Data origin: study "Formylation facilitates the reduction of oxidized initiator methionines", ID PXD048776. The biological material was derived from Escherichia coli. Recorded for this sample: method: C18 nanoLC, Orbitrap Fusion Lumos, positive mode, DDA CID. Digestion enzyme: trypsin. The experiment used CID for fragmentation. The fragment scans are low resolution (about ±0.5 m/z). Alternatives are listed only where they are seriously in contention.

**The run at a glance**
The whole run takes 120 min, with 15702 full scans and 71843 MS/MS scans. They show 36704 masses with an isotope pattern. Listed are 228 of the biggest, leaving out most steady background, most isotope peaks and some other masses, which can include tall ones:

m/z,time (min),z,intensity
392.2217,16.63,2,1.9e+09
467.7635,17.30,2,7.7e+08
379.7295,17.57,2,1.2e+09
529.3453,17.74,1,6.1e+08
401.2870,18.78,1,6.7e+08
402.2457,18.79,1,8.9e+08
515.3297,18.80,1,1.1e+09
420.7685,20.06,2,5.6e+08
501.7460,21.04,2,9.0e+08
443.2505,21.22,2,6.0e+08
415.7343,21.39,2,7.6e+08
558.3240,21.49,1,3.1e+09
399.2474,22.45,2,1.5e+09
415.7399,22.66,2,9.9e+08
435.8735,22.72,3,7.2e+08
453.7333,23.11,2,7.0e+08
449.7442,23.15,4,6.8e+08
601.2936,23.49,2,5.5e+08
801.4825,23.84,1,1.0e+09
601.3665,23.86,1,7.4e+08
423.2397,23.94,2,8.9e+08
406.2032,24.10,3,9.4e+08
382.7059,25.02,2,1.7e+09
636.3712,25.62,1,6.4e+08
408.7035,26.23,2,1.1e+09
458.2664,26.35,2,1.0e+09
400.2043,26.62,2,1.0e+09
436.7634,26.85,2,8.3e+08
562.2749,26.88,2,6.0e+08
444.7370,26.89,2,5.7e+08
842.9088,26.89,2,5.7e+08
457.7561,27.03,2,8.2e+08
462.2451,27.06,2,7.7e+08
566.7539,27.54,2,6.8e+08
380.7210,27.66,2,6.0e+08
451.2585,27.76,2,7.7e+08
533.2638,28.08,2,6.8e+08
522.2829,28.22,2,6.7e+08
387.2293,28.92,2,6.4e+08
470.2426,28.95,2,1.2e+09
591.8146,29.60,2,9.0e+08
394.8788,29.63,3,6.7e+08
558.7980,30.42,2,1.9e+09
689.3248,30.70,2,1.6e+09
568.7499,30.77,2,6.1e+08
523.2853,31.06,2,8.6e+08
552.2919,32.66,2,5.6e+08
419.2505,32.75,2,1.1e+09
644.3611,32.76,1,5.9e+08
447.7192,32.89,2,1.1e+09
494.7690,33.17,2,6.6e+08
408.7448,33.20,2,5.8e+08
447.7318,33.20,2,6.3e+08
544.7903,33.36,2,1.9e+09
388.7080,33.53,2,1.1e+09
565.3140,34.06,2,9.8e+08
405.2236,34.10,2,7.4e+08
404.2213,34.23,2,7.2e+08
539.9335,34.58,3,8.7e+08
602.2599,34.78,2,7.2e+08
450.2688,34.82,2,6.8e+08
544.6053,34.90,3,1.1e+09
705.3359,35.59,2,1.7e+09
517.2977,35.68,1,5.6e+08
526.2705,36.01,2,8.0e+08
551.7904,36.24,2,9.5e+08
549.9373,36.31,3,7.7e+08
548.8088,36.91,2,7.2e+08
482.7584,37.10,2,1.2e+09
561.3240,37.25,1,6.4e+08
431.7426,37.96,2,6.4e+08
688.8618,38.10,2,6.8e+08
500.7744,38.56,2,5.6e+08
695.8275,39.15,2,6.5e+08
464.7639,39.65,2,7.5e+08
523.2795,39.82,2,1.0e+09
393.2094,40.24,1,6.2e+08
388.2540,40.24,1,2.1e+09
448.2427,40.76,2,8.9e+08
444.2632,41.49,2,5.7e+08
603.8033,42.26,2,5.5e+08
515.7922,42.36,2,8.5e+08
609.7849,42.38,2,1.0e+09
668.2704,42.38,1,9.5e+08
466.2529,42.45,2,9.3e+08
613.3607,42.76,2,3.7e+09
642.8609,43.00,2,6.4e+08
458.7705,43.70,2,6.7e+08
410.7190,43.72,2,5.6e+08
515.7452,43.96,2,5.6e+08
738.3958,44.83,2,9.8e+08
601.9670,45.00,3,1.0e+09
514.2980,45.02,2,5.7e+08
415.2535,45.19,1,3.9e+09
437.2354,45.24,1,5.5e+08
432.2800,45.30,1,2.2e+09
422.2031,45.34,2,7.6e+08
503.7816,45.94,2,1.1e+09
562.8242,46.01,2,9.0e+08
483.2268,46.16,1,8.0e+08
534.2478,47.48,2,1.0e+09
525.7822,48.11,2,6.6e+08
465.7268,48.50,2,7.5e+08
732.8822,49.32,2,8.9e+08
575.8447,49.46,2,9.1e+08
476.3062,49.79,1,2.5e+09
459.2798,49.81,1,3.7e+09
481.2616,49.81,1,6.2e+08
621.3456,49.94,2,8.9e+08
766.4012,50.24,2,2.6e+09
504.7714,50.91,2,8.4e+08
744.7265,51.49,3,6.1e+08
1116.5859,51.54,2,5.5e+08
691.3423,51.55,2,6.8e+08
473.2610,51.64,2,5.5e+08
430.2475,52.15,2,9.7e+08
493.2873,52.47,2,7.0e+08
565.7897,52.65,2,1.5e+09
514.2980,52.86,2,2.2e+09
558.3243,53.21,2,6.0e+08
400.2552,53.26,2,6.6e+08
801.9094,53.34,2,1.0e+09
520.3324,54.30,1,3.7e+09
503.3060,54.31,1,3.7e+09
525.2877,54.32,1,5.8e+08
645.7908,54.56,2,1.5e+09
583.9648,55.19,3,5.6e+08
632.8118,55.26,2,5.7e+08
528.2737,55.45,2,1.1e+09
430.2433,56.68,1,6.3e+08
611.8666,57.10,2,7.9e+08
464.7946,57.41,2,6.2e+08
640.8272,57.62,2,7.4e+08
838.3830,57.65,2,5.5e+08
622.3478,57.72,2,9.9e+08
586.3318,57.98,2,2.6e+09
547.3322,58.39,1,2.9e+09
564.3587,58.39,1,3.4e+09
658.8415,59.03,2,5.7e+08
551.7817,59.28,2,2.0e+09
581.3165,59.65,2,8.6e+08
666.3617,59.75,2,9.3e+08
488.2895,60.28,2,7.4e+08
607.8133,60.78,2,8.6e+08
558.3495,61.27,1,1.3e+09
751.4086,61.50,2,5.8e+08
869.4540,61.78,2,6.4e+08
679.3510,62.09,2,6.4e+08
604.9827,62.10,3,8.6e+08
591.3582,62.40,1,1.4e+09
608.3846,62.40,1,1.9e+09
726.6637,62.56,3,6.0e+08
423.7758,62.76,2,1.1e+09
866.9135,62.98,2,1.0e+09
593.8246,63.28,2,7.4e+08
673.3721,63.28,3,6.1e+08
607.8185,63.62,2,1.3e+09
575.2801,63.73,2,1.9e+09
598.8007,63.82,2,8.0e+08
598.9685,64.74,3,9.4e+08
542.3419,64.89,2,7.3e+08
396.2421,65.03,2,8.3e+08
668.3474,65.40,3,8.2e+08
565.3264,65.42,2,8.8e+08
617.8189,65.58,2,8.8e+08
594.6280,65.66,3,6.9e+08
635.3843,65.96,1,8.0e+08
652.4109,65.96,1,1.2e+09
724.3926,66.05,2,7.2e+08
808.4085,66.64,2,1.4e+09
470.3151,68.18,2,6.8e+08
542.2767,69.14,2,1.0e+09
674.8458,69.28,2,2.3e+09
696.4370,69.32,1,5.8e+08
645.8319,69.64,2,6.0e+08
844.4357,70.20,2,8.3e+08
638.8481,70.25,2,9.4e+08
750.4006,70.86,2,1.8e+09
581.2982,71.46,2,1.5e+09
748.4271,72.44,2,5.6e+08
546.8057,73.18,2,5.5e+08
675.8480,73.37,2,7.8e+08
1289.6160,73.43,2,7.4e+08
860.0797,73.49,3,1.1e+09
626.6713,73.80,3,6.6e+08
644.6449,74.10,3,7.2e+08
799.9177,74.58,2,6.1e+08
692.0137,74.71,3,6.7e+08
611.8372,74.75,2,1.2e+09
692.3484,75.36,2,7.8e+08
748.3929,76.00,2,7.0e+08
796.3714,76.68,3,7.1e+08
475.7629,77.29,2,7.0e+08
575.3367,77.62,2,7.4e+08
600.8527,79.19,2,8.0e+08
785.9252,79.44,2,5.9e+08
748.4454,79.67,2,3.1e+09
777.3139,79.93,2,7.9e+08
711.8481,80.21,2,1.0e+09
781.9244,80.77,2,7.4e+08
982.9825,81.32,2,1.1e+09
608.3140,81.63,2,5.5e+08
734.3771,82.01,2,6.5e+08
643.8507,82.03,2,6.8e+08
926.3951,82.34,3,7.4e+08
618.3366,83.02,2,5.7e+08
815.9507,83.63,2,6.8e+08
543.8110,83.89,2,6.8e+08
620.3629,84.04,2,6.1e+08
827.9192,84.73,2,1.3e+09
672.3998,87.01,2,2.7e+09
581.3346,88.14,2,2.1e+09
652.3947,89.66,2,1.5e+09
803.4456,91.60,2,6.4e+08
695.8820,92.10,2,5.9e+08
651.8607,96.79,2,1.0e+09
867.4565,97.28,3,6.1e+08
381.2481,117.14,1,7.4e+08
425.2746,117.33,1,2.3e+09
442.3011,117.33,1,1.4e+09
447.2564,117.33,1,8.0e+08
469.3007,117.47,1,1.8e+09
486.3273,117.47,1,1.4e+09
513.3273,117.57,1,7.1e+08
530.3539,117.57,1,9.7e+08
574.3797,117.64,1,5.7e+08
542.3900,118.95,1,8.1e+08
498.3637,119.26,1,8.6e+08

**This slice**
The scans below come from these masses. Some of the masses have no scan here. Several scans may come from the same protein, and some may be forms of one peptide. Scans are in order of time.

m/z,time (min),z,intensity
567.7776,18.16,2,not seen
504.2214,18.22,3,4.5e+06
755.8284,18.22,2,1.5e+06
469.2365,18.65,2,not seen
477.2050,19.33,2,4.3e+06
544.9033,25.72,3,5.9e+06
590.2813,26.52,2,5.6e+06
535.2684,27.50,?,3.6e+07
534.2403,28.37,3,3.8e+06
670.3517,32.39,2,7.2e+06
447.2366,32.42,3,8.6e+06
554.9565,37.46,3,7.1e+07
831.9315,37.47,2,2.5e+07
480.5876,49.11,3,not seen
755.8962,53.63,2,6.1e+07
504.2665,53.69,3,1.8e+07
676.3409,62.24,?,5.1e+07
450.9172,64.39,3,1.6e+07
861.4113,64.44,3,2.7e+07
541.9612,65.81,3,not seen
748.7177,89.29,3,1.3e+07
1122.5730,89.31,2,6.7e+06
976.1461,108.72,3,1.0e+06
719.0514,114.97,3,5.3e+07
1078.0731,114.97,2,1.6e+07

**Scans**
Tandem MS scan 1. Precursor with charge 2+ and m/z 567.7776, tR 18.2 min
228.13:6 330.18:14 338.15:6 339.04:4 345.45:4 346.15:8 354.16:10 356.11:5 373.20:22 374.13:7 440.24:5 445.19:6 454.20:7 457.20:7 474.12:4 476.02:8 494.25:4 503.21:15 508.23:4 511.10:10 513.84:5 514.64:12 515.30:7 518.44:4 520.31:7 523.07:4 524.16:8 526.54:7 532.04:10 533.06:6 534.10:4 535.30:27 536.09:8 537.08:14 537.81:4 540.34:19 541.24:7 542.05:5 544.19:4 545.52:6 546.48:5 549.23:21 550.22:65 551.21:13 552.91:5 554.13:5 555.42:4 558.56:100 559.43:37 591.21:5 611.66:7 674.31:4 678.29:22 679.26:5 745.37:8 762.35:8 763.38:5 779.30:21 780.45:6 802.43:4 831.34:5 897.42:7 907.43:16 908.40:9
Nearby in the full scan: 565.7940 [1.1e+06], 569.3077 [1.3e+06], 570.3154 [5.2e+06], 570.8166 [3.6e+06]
Annotated peaks: 228.13 -> b2; 338.15 -> b3-H2O; 373.20 -> y3; 374.13 -> y3 iso1; 440.24 -> b4-NH3; 457.20 -> b4; 503.21 -> y4-NH3; 511.10 -> y9(2+); 520.31 -> y4; 544.19 -> b5; 558.56 -> precursor-H2O(2+); 591.21 -> y5; 678.29 -> y6; 679.26 -> y6 iso1; 745.37 -> b7-NH3; 779.30 -> y7; 780.45 -> y7 iso1; 907.43 -> y8; 908.40 -> y8 iso1
Best match: INQTSAM(ox)PEK (confidence 0.99)
From: tRNA-dihydrouridine(20/20a) synthase (dusA, Q8X5V6)

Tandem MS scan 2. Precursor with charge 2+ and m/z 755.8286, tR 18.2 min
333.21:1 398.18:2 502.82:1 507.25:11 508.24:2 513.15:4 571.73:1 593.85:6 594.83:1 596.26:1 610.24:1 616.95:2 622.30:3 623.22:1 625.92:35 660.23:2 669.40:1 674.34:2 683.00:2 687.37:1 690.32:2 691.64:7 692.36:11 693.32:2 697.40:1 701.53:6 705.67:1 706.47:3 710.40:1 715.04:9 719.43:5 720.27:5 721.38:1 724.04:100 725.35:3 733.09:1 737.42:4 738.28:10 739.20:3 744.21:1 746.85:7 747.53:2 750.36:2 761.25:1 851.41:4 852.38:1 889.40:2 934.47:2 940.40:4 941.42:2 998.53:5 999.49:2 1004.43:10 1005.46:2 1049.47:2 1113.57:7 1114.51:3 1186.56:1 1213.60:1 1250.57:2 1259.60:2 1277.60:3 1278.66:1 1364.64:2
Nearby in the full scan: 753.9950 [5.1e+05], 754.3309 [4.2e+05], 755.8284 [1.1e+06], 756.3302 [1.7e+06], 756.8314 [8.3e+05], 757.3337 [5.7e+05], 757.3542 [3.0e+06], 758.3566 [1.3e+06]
Annotated peaks: 507.25 -> y5; 508.24 -> y5 iso1; 513.15 -> b4; 622.30 -> y6; 623.22 -> y6 iso1; 625.92 -> y12(2+); 746.85 -> precursor-H2O(2+); 851.41 -> y9; 852.38 -> y9 iso1; 998.53 -> y10; 999.49 -> y10 iso1; 1004.43 -> b9; 1005.46 -> b9 iso1; 1113.57 -> y11; 1114.51 -> y11 iso1; 1250.57 -> y12; 1259.60 -> b12-H2O; 1277.60 -> b12; 1278.66 -> b12 iso1; 1364.64 -> b13
Best match: M(ox)LHDM(ox)TGADSSVSK (confidence 0.99)
From: Uncharacterized protein YheO (yheO, P64624)

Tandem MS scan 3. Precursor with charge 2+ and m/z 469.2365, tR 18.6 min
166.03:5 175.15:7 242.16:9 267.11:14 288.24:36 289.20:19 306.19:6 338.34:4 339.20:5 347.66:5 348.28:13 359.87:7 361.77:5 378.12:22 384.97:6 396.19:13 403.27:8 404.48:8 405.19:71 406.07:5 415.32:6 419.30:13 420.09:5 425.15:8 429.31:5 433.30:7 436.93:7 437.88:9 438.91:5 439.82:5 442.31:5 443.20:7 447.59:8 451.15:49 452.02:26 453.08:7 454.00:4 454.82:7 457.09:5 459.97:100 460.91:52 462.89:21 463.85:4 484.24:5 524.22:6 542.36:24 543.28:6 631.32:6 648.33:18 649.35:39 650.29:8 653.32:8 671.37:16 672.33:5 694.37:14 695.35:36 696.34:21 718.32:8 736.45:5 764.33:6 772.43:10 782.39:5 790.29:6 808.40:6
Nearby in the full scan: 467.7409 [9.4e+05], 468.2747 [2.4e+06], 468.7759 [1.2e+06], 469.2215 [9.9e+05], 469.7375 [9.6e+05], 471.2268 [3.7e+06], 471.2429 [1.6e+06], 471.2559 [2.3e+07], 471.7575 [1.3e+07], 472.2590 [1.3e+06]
Annotated peaks: 166.03 -> y1; 242.16 -> b2; 267.11 -> y2; 339.20 -> b3-NH3; 378.12 -> y3-H2O; 396.19 -> y3; 415.32 -> a4; 443.20 -> b4; 459.97 -> precursor-H2O(2+); 542.36 -> b5; 543.28 -> b5 iso1; 653.32 -> b6-H2O; 671.37 -> b6; 672.33 -> b6 iso1; 696.34 -> y6; 772.43 -> b7
Best match: IKNSVETM(ox) (confidence 0.99)
From: D-tagatose-1,6-bisphosphate aldolase subunit GatZ (gatZ, P0C8J8)

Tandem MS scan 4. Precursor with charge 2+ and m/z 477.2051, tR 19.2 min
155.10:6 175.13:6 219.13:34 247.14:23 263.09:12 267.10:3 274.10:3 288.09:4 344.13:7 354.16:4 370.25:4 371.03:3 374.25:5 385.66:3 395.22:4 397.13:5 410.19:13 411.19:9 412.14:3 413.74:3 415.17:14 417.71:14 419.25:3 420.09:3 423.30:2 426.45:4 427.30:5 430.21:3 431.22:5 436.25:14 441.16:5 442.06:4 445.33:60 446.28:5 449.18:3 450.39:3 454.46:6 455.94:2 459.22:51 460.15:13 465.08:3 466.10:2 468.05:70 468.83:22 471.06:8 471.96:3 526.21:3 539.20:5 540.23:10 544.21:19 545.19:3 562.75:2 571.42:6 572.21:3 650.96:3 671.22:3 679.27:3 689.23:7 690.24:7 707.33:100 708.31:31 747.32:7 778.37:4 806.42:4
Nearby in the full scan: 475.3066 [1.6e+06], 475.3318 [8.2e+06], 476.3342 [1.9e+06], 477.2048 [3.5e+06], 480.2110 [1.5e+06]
Annotated peaks: 219.13 -> a2; 247.14 -> b2; 344.13 -> y3; 410.19 -> b3; 415.17 -> y4; 417.71 -> b7(2+); 468.05 -> precursor-H2O(2+); 526.21 -> y5-H2O; 539.20 -> b4; 544.21 -> y5; 545.19 -> y5 iso1; 707.33 -> y6; 708.31 -> y6 iso1; 747.32 -> b6; 806.42 -> y7
Best match: M(ox)VYEAHST (confidence 0.99)
From: D-tagatose-1,6-bisphosphate aldolase subunit GatZ (gatZ, P0C8J8)

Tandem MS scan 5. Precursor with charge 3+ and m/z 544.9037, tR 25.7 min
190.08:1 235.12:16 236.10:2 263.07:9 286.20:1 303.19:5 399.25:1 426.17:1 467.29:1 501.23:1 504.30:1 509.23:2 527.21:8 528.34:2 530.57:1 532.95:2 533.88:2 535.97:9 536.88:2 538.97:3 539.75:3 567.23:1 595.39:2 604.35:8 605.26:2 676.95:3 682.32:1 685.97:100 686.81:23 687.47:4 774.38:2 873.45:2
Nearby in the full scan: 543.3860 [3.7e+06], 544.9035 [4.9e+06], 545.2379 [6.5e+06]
Annotated peaks: 235.12 -> a2; 263.07 -> b2; 527.21 -> a4; 538.97 -> precursor-H2O(3+); 604.35 -> y10(2+); 676.95 -> y11-H2O(2+); 685.97 -> y11(2+)
Best match: M(diox)VYEAHSTDYQTR (confidence 0.85) or something unlisted (confidence 0.15)
From: D-tagatose-1,6-bisphosphate aldolase subunit GatZ (gatZ, P0C8J8)

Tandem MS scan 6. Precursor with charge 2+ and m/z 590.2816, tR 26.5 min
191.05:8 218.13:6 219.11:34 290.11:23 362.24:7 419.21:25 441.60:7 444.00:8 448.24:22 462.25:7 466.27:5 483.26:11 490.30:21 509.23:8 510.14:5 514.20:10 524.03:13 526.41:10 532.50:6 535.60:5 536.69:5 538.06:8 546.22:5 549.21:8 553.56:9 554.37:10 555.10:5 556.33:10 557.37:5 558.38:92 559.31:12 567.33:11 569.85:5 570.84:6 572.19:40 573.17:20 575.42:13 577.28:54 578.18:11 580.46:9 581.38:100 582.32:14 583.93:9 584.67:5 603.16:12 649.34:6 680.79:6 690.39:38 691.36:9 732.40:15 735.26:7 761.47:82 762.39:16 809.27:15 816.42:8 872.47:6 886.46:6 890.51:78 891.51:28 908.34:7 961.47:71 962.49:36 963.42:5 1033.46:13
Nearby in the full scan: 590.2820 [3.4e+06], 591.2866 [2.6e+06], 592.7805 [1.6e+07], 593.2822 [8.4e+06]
Annotated peaks: 191.05 -> a2; 218.13 -> y2; 219.11 -> b2; 290.11 -> b3; 419.21 -> b4; 448.24 -> y4; 462.25 -> a5; 490.30 -> b5; 577.28 -> y5; 578.18 -> y5 iso1; 581.38 -> precursor-H2O(2+); 603.16 -> b6; 690.39 -> y6; 691.36 -> y6 iso1; 732.40 -> b7; 761.47 -> y7; 762.39 -> y7 iso1; 872.47 -> y8-H2O; 890.51 -> y8; 891.51 -> y8 iso1; 961.47 -> y9; 1033.46 -> b10
Best match: M(ox)AAEAIETEAK (confidence 0.99)
From: PTS system fructose-specific EIIB'BC component (fruA, P20966)

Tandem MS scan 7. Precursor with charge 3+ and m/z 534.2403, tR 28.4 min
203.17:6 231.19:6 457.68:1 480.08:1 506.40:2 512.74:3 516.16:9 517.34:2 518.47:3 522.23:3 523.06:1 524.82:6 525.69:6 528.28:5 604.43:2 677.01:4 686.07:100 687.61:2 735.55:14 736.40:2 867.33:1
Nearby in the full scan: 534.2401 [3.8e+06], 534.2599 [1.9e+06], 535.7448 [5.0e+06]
Annotated peaks: 203.17 -> a2; 231.19 -> b2; 528.28 -> precursor-H2O(3+); 677.01 -> y11-H2O(2+); 686.07 -> y11(2+); 735.55 -> y12(2+)
Best match: MVYEAHSTDYQTR (confidence 0.90)
From: D-tagatose-1,6-bisphosphate aldolase subunit GatZ (gatZ, P0C8J8)

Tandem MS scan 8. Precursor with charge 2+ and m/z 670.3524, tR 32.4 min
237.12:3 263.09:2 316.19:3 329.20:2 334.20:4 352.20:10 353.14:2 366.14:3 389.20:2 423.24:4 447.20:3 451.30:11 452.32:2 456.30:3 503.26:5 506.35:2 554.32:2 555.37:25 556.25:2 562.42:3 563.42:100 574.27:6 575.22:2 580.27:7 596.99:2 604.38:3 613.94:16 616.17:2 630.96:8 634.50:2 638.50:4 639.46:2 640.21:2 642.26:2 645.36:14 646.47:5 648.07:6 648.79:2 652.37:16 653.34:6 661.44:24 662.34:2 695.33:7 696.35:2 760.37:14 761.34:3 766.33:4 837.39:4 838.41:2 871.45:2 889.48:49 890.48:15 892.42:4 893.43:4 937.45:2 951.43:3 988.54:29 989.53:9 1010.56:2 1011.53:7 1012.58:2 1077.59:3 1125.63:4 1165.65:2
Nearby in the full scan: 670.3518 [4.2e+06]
Annotated peaks: 334.20 -> b3-H2O; 352.20 -> b3; 353.14 -> b3 iso1; 389.20 -> y3; 423.24 -> a4; 451.30 -> b4; 452.32 -> b4 iso1; 503.26 -> y4; 562.42 -> b5-H2O; 563.42 -> y10(2+); 574.27 -> y5; 575.22 -> y5 iso1; 580.27 -> b5; 613.94 -> y11(2+); 645.36 -> y6; 646.47 -> y6 iso1; 661.44 -> precursor-H2O(2+); 695.33 -> b6; 696.35 -> b6 iso1; 760.37 -> y7; 761.34 -> y7 iso1; 766.33 -> b7; 837.39 -> b8; 838.41 -> b8 iso1; 871.45 -> y8-H2O; 889.48 -> y8; 890.48 -> y8 iso1; 951.43 -> b9; 988.54 -> y9; 989.53 -> y9 iso1; 1125.63 -> y10; 1165.65 -> b11
Best match: ITHVEDAANTLR (confidence 0.99)
From: D-tagatose-1,6-bisphosphate aldolase subunit GatZ (gatZ, P0C8J8)

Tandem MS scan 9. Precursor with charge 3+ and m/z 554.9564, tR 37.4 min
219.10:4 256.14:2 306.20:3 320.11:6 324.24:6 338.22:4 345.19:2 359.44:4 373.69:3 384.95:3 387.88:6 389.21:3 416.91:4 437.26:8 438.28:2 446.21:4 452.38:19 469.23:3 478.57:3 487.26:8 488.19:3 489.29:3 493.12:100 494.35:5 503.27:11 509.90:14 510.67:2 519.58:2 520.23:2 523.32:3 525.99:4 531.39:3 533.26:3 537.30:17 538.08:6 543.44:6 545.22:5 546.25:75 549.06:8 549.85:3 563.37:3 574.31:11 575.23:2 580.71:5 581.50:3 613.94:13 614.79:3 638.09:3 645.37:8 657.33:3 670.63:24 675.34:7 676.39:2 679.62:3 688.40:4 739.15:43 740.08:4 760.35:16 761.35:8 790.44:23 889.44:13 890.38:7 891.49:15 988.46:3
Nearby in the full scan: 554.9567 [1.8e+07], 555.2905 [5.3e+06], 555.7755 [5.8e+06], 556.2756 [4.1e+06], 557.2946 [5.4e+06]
Relative to scan 8, this peptide measures about 323.16 Da heavier. Shared peaks include that scan's y4, y5, y6, y7, y8, y9, y10(2+) and y11(2+). Shifted by that mass: scan 8's b3 to 675.34 (b6 here).
Annotated peaks: 306.20 -> b3-H2O; 324.24 -> b3; 389.21 -> y3; 437.26 -> b4; 438.28 -> b4 iso1; 452.38 -> b8(2+); 487.26 -> y13-H2O(3+) or y13-NH3(3+); 493.12 -> y13(3+); 503.27 -> y4; 509.90 -> b9(2+); 545.22 -> b10(2+); 549.06 -> precursor-H2O(3+); 563.37 -> y10(2+); 574.31 -> y5; 575.23 -> y5 iso1; 613.94 -> y11(2+); 645.37 -> y6; 657.33 -> b6-H2O; 670.63 -> y12(2+); 675.34 -> b6; 676.39 -> b6 iso1; 688.40 -> b13(2+); 739.15 -> y13(2+); 760.35 -> y7; 761.35 -> y7 iso1; 889.44 -> y8; 890.38 -> y8 iso1; 988.46 -> y9
Best match: SVHITHVEDAANTLR (confidence 0.99)
From: D-tagatose-1,6-bisphosphate aldolase subunit GatZ (gatZ, P0C8J8)

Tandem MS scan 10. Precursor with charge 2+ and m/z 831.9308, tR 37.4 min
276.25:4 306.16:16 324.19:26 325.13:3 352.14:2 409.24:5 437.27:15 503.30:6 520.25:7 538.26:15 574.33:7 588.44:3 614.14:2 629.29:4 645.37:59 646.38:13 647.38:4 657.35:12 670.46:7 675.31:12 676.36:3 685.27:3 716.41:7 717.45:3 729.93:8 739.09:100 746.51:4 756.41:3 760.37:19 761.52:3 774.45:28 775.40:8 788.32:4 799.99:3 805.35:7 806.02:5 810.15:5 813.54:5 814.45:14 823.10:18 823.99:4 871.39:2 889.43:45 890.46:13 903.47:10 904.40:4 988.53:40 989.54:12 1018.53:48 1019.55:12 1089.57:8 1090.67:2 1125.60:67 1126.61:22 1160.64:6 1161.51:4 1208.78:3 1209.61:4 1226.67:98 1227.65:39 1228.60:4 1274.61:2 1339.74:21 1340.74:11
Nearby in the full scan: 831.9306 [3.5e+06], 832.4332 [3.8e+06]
The same neutral mass as scan 9, in a different charge state and at about the same time. The peaks in common include scan 9's y4, y5, y6, y7, y8, y9, y12(2+) and y13(2+).
Annotated peaks: 306.16 -> b3-H2O; 324.19 -> b3; 409.24 -> a4; 437.27 -> b4; 503.30 -> y4; 520.25 -> b5-H2O; 538.26 -> b5; 574.33 -> y5; 645.37 -> y6; 646.38 -> y6 iso1; 657.35 -> b6-H2O; 670.46 -> y12(2+); 675.31 -> b6; 676.36 -> b6 iso1; 729.93 -> y13-H2O(2+); 739.09 -> y13(2+); 746.51 -> a7; 756.41 -> b7-H2O; 760.37 -> y7; 761.52 -> y7 iso1; 774.45 -> b7; 775.40 -> b7 iso1; 823.10 -> precursor-H2O(2+); 871.39 -> y8-H2O; 889.43 -> y8; 890.46 -> y8 iso1; 903.47 -> b8; 904.40 -> b8 iso1; 988.53 -> y9; 989.54 -> y9 iso1; 1018.53 -> b9; 1019.55 -> b9 iso1; 1089.57 -> b10; 1090.67 -> b10 iso1; 1125.60 -> y10; 1126.61 -> y10 iso1; 1160.64 -> b11; 1161.51 -> b11 iso1; 1209.61 -> y11-NH3; 1226.67 -> y11; 1227.65 -> y11 iso1; 1274.61 -> b12; 1339.74 -> y12; 1340.74 -> y12 iso1
Best match: SVHITHVEDAANTLR (confidence 0.99)
From: D-tagatose-1,6-bisphosphate aldolase subunit GatZ (gatZ, P0C8J8)

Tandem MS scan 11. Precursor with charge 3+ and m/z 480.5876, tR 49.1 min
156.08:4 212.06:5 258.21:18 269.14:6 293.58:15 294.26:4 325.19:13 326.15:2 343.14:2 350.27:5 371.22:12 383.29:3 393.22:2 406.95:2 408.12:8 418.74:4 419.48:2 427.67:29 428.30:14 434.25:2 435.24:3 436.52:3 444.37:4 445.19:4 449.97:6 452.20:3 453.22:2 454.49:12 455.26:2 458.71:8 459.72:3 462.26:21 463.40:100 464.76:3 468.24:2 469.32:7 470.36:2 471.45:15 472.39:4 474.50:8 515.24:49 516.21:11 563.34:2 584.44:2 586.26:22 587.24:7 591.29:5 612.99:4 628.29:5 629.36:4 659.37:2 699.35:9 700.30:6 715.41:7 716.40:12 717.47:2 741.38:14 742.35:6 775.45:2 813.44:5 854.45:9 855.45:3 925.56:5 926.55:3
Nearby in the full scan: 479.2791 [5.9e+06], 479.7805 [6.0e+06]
Annotated peaks: 258.21 -> y4(2+); 293.58 -> y5(2+); 343.14 -> a3; 350.27 -> y6(2+); 371.22 -> b3; 427.67 -> b7(2+); 454.49 -> b8-H2O(2+); 462.26 -> y8-H2O(2+); 463.40 -> b8(2+); 471.45 -> y8(2+); 515.24 -> y4; 516.21 -> y4 iso1; 586.26 -> y5; 587.24 -> y5 iso1; 628.29 -> b5; 699.35 -> y6; 741.38 -> b6; 742.35 -> b6 iso1; 854.45 -> b7; 855.45 -> b7 iso1; 925.56 -> b8; 926.55 -> b8 iso1
Best match: QIEQELIAPENR (confidence 0.99)
From: D-tagatose-1,6-bisphosphate aldolase subunit GatZ (gatZ, P0C8J8)

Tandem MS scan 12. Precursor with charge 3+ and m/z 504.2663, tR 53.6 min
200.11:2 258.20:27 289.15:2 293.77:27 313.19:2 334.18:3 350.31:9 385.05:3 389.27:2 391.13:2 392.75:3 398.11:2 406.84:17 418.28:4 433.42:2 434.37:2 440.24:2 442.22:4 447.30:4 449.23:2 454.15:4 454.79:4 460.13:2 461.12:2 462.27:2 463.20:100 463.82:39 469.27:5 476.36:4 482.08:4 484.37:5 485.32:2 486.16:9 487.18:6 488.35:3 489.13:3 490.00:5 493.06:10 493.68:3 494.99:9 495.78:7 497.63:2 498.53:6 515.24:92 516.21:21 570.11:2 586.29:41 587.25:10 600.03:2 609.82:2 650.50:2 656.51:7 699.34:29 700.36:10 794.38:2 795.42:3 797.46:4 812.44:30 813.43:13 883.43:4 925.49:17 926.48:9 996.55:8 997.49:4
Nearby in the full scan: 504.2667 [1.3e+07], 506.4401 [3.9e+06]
Relative to scan 11, the neutral mass is about 71.04 Da heavier. Shared peaks include scan 11's y4, y4(2+), y5 and y5(2+). Moved by the same mass, divided by the ion's charge: scan 11's b3 to 442.22 (b4 here), b7 to 925.49 (b8 here), b7(2+) to 463.20 (b8(2+) here), b8 to 996.55 (b9 here).
Annotated peaks: 200.11 -> b2; 258.20 -> y4(2+); 289.15 -> y2; 293.77 -> y5(2+); 313.19 -> b3; 350.31 -> y6(2+) or b6(2+); 406.84 -> y7(2+) or b7(2+); 418.28 -> y3; 442.22 -> b4; 463.20 -> b8(2+); 515.24 -> y4; 516.21 -> y4 iso1; 586.29 -> y5; 587.25 -> y5 iso1; 600.03 -> y10(2+); 656.51 -> y11(2+); 699.34 -> y6 or b6; 812.44 -> y7 or b7; 925.49 -> b8; 926.48 -> b8 iso1; 996.55 -> b9; 997.49 -> b9 iso1
Best match: AQIEQELIAPENR (confidence 0.99)
From: D-tagatose-1,6-bisphosphate aldolase subunit GatZ (gatZ, P0C8J8)

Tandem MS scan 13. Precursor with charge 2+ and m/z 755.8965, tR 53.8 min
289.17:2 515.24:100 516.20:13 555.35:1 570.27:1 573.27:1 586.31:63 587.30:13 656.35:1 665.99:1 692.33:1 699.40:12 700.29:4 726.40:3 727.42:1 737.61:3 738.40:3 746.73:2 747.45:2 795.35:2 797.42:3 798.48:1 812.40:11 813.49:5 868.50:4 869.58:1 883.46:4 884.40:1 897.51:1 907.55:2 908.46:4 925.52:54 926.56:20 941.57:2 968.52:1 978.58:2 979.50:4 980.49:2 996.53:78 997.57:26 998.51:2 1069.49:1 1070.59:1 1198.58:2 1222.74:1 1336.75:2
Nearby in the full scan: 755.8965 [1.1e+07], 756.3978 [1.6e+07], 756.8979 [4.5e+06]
Same neutral mass as scan 12, in a different charge state and at about the same time. Shared peaks include scan 12's b8, b9, y2, y4 and y5.
Annotated peaks: 289.17 -> y2; 515.24 -> y4; 516.20 -> y4 iso1; 586.31 -> y5; 587.30 -> y5 iso1; 699.40 -> y6; 700.29 -> y6 iso1; 812.40 -> b7 or y7; 907.55 -> b8-H2O; 908.46 -> b8-NH3; 925.52 -> b8; 926.56 -> b8 iso1; 978.58 -> b9-H2O; 979.50 -> b9-NH3; 980.49 -> b9-NH3 iso1; 996.53 -> b9; 997.57 -> b9 iso1
Best match: AQIEQELIAPENR (confidence 0.99)
From: D-tagatose-1,6-bisphosphate aldolase subunit GatZ (gatZ, P0C8J8)

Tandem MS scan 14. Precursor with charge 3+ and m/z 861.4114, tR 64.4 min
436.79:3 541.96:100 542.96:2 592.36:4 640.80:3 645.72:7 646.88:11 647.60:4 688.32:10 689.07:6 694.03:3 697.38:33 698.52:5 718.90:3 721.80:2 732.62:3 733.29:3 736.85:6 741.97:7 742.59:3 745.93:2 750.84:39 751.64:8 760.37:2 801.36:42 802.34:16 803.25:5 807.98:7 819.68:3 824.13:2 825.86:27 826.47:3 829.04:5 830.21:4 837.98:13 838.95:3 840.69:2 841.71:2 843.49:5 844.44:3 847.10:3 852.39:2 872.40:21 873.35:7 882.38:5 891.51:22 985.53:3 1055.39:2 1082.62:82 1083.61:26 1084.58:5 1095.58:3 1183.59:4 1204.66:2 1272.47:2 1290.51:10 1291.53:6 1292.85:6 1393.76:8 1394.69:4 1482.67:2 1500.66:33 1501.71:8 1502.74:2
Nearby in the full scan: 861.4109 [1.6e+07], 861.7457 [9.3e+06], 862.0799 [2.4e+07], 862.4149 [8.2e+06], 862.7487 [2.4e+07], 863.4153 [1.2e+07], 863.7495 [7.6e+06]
Annotated peaks: no assignments
Best match: not identified

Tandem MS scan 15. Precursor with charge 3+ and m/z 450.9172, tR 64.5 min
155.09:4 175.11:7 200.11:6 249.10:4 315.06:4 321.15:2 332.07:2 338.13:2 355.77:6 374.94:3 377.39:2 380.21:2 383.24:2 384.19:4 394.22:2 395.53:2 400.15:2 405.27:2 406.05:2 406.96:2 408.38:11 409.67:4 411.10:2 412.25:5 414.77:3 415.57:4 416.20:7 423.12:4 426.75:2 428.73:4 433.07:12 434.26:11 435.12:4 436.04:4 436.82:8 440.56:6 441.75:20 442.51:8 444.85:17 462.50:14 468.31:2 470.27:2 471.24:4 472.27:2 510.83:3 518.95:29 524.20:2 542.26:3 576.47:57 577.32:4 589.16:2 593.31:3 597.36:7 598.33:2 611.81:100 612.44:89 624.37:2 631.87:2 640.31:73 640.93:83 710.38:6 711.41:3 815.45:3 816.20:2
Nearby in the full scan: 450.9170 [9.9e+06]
Annotated peaks: 200.11 -> b3; 315.06 -> b4; 355.77 -> y6(2+); 405.27 -> y7(2+); 408.38 -> y11(3+); 433.07 -> b9-H2O(2+); 444.85 -> precursor-H2O(3+); 462.50 -> y8(2+); 518.95 -> y9(2+); 542.26 -> b6; 576.47 -> y10(2+); 597.36 -> y5; 598.33 -> y5 iso1; 611.81 -> y11(2+); 640.31 -> y12(2+); 710.38 -> y6; 711.41 -> y6 iso1
Best match: AGADINVLEHALK (confidence 0.99)
From: tRNA-dihydrouridine(20/20a) synthase (dusA, Q8X5V6)

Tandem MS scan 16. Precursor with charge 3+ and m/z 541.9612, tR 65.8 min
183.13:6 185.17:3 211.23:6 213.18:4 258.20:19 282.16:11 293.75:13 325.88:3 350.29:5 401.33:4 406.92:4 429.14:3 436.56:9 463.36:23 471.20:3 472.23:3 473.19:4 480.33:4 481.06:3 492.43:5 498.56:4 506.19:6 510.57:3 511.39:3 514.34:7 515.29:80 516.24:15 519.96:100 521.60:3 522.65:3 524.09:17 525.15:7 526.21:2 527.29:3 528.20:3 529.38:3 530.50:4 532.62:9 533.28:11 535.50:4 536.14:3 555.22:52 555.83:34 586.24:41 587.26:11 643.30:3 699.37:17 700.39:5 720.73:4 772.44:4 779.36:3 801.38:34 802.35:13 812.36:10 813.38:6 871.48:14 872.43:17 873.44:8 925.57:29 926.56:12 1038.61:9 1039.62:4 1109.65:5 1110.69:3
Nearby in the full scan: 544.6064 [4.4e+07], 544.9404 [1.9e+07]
Against scan 13, this peptide measures about 113.08 Da heavier. The peaks in common include scan 13's y4, y5 and y6. Shifted by that mass: that scan's b8 to 1038.61 (b9 here), b9 to 1109.65 (b10 here).
Annotated peaks: 185.17 -> b2; 258.20 -> y4(2+); 293.75 -> y5(2+); 350.29 -> y6(2+); 463.36 -> b8(2+); 471.20 -> y8(2+); 515.29 -> y4; 516.24 -> y4 iso1; 519.96 -> b9(2+); 535.50 -> y9(2+); 555.22 -> b5 or b10(2+); 586.24 -> y5; 587.26 -> y5 iso1; 699.37 -> y6; 700.39 -> y6 iso1; 812.36 -> b7 or y7; 925.57 -> b8; 926.56 -> b8 iso1; 1038.61 -> b9; 1039.62 -> b9 iso1; 1109.65 -> b10; 1110.69 -> b10 iso1
Best match: LAQIEQELIAPENR (confidence 0.99)
From: D-tagatose-1,6-bisphosphate aldolase subunit GatZ (gatZ, P0C8J8)

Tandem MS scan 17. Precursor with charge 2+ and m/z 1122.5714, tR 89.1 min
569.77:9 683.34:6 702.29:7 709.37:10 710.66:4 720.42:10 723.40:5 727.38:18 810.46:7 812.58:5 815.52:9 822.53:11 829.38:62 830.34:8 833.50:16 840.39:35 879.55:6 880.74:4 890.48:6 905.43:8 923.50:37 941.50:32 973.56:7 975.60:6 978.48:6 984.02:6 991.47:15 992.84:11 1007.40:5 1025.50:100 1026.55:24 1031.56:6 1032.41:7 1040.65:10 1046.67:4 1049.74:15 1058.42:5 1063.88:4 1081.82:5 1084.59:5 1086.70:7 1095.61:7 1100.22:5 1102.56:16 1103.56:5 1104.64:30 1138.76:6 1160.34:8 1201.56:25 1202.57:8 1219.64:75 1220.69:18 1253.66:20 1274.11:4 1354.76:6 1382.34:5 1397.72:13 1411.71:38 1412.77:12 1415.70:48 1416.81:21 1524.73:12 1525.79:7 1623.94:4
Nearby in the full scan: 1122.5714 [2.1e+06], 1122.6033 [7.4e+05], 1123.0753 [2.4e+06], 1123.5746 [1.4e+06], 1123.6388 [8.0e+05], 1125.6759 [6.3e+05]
Annotated peaks: 702.29 -> b6-H2O; 720.42 -> b6; 815.52 -> b7-H2O; 829.38 -> y9; 830.34 -> y9 iso1; 833.50 -> b7; 890.48 -> b8; 973.56 -> b9-H2O; 991.47 -> b9; 1007.40 -> y11-H2O; 1025.50 -> y11; 1026.55 -> y11 iso1; 1102.56 -> b10-H2O; 1201.56 -> b11-H2O; 1219.64 -> b11; 1220.69 -> b11 iso1; 1253.66 -> y13; 1354.76 -> y14; 1397.72 -> b13-H2O; 1411.71 -> y15; 1412.77 -> y15 iso1; 1415.70 -> b13; 1416.81 -> b13 iso1; 1524.73 -> y16; 1525.79 -> y16 iso1; 1623.94 -> y17
Best match: EQLSYVIGTEVPVPGGEASAIQ (confidence 0.90)
From: D-tagatose-1,6-bisphosphate aldolase subunit GatZ (gatZ, P0C8J8)

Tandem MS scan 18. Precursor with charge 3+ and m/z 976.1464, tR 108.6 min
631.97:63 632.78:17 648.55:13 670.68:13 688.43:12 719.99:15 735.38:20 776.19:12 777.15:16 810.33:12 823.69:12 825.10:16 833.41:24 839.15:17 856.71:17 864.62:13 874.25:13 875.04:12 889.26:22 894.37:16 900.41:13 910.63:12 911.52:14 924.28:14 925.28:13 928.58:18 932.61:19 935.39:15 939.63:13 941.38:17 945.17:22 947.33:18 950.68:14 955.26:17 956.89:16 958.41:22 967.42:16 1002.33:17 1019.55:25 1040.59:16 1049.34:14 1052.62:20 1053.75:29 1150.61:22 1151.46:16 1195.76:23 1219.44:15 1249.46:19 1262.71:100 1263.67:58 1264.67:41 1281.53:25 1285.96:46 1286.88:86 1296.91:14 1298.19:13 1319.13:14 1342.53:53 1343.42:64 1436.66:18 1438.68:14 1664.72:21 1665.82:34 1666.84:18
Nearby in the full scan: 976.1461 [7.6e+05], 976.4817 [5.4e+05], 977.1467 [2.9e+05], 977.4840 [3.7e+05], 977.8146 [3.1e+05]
Annotated peaks: 631.97 -> y11(2+); 688.43 -> y12(2+); 735.38 -> y6; 945.17 -> y17(2+); 1002.33 -> y18(2+); 1052.62 -> y9; 1249.46 -> y22(2+); 1262.71 -> y11; 1263.67 -> y11 iso1; 1285.96 -> b23(2+); 1342.53 -> b24(2+); 1436.66 -> b13; 1664.72 -> b15
Best match: NSVETM(diox)MVNLEGVDIPLGM(ox)ISQYLPK (confidence 0.20) or NSVETMM(diox)VNLEGVDIPLGM(ox)ISQYLPK (confidence 0.15) or something unlisted (confidence 0.65)
The site of the modification is ambiguous.
From: D-tagatose-1,6-bisphosphate aldolase subunit GatZ (gatZ, P0C8J8), if the peptide is right

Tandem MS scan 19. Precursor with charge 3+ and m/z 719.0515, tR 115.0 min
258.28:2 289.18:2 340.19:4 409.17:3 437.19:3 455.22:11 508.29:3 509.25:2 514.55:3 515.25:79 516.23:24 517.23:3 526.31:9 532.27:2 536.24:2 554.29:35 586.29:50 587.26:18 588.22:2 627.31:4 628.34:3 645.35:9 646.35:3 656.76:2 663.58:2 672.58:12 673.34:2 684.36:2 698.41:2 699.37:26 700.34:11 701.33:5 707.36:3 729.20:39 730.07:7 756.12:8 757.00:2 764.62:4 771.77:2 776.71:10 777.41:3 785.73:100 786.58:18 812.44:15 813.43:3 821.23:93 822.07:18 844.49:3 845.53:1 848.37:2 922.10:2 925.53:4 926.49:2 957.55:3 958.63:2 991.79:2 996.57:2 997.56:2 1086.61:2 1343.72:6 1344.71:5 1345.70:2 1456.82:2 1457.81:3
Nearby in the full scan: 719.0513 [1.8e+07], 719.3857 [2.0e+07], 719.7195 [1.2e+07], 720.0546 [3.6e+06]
Compared with scan 16, the neutral mass is about 531.27 Da heavier. Recurring here: that scan's y4, y4(2+), y5 and y6. Shifted by that mass, divided by the ion's charge: that scan's b8 to 1456.82 (b13 here), b8(2+) to 729.20 (b13(2+) here), b9(2+) to 785.73 (b14(2+) here).
Annotated peaks: 258.28 -> y4(2+); 289.18 -> y2; 515.25 -> y4; 516.23 -> y4 iso1; 526.31 -> y9-H2O(2+); 532.27 -> b5; 586.29 -> y5; 587.26 -> y5 iso1; 627.31 -> b6-H2O; 645.35 -> b6; 646.35 -> b6 iso1; 672.58 -> b12(2+); 698.41 -> b7-H2O; 699.37 -> y6; 700.34 -> y6 iso1; 729.20 -> b13(2+); 756.12 -> y13(2+); 776.71 -> b14-H2O(2+); 785.73 -> b14(2+); 812.44 -> y7; 813.43 -> y7 iso1; 821.23 -> b15(2+); 844.49 -> b8; 845.53 -> b8 iso1; 957.55 -> b9; 958.63 -> b9 iso1; 1086.61 -> b10; 1343.72 -> b12; 1344.71 -> b12 iso1; 1456.82 -> b13
Best match: EAIFALAQIEQELIAPENR (confidence 0.99)
From: D-tagatose-1,6-bisphosphate aldolase subunit GatZ (gatZ, P0C8J8)

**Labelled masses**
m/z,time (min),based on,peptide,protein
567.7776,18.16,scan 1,INQTSAM(ox)PEK,dusA
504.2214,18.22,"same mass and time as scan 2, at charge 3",M(ox)LHDM(ox)TGADSSVSK,yheO
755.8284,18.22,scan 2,M(ox)LHDM(ox)TGADSSVSK,yheO
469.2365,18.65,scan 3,IKNSVETM(ox),gatZ
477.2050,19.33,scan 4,M(ox)VYEAHST,gatZ
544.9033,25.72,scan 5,M(diox)VYEAHSTDYQTR,gatZ
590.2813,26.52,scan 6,M(ox)AAEAIETEAK,fruA
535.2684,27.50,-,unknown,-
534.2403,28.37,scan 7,MVYEAHSTDYQTR,gatZ
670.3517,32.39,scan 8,ITHVEDAANTLR,gatZ
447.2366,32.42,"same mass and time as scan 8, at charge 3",ITHVEDAANTLR,gatZ
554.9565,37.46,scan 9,SVHITHVEDAANTLR,gatZ
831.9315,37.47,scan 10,SVHITHVEDAANTLR,gatZ
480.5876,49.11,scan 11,QIEQELIAPENR,gatZ
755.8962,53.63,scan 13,AQIEQELIAPENR,gatZ
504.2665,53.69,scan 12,AQIEQELIAPENR,gatZ
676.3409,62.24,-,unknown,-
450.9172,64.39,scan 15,AGADINVLEHALK,dusA
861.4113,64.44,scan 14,unknown,-
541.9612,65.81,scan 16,LAQIEQELIAPENR,gatZ
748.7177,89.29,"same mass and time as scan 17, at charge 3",EQLSYVIGTEVPVPGGEASAIQ,gatZ
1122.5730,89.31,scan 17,EQLSYVIGTEVPVPGGEASAIQ,gatZ
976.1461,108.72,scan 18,NSVETM(diox)MVNLEGVDIPLGM(ox)ISQYLPK (only a guess),"gatZ, if the peptide is right"
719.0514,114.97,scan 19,EAIFALAQIEQELIAPENR,gatZ
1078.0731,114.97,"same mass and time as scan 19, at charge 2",EAIFALAQIEQELIAPENR,gatZ

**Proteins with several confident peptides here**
- Scans 1 and 15: 2 peptides of tRNA-dihydrouridine(20/20a) synthase (dusA, Q8X5V6). These scans cover residues 10-19 and 327-339 of its 345 residues.
- Scans 3, 4, 5, 7, 8, 9, 10, 11, 12, 13, 16, 17 and 19: 10 peptides of D-tagatose-1,6-bisphosphate aldolase subunit GatZ (gatZ, P0C8J8). These scans cover residues 162-198, 252-264, 290-308 and 358-365 of its 420 residues. Scan 18 may belong here too.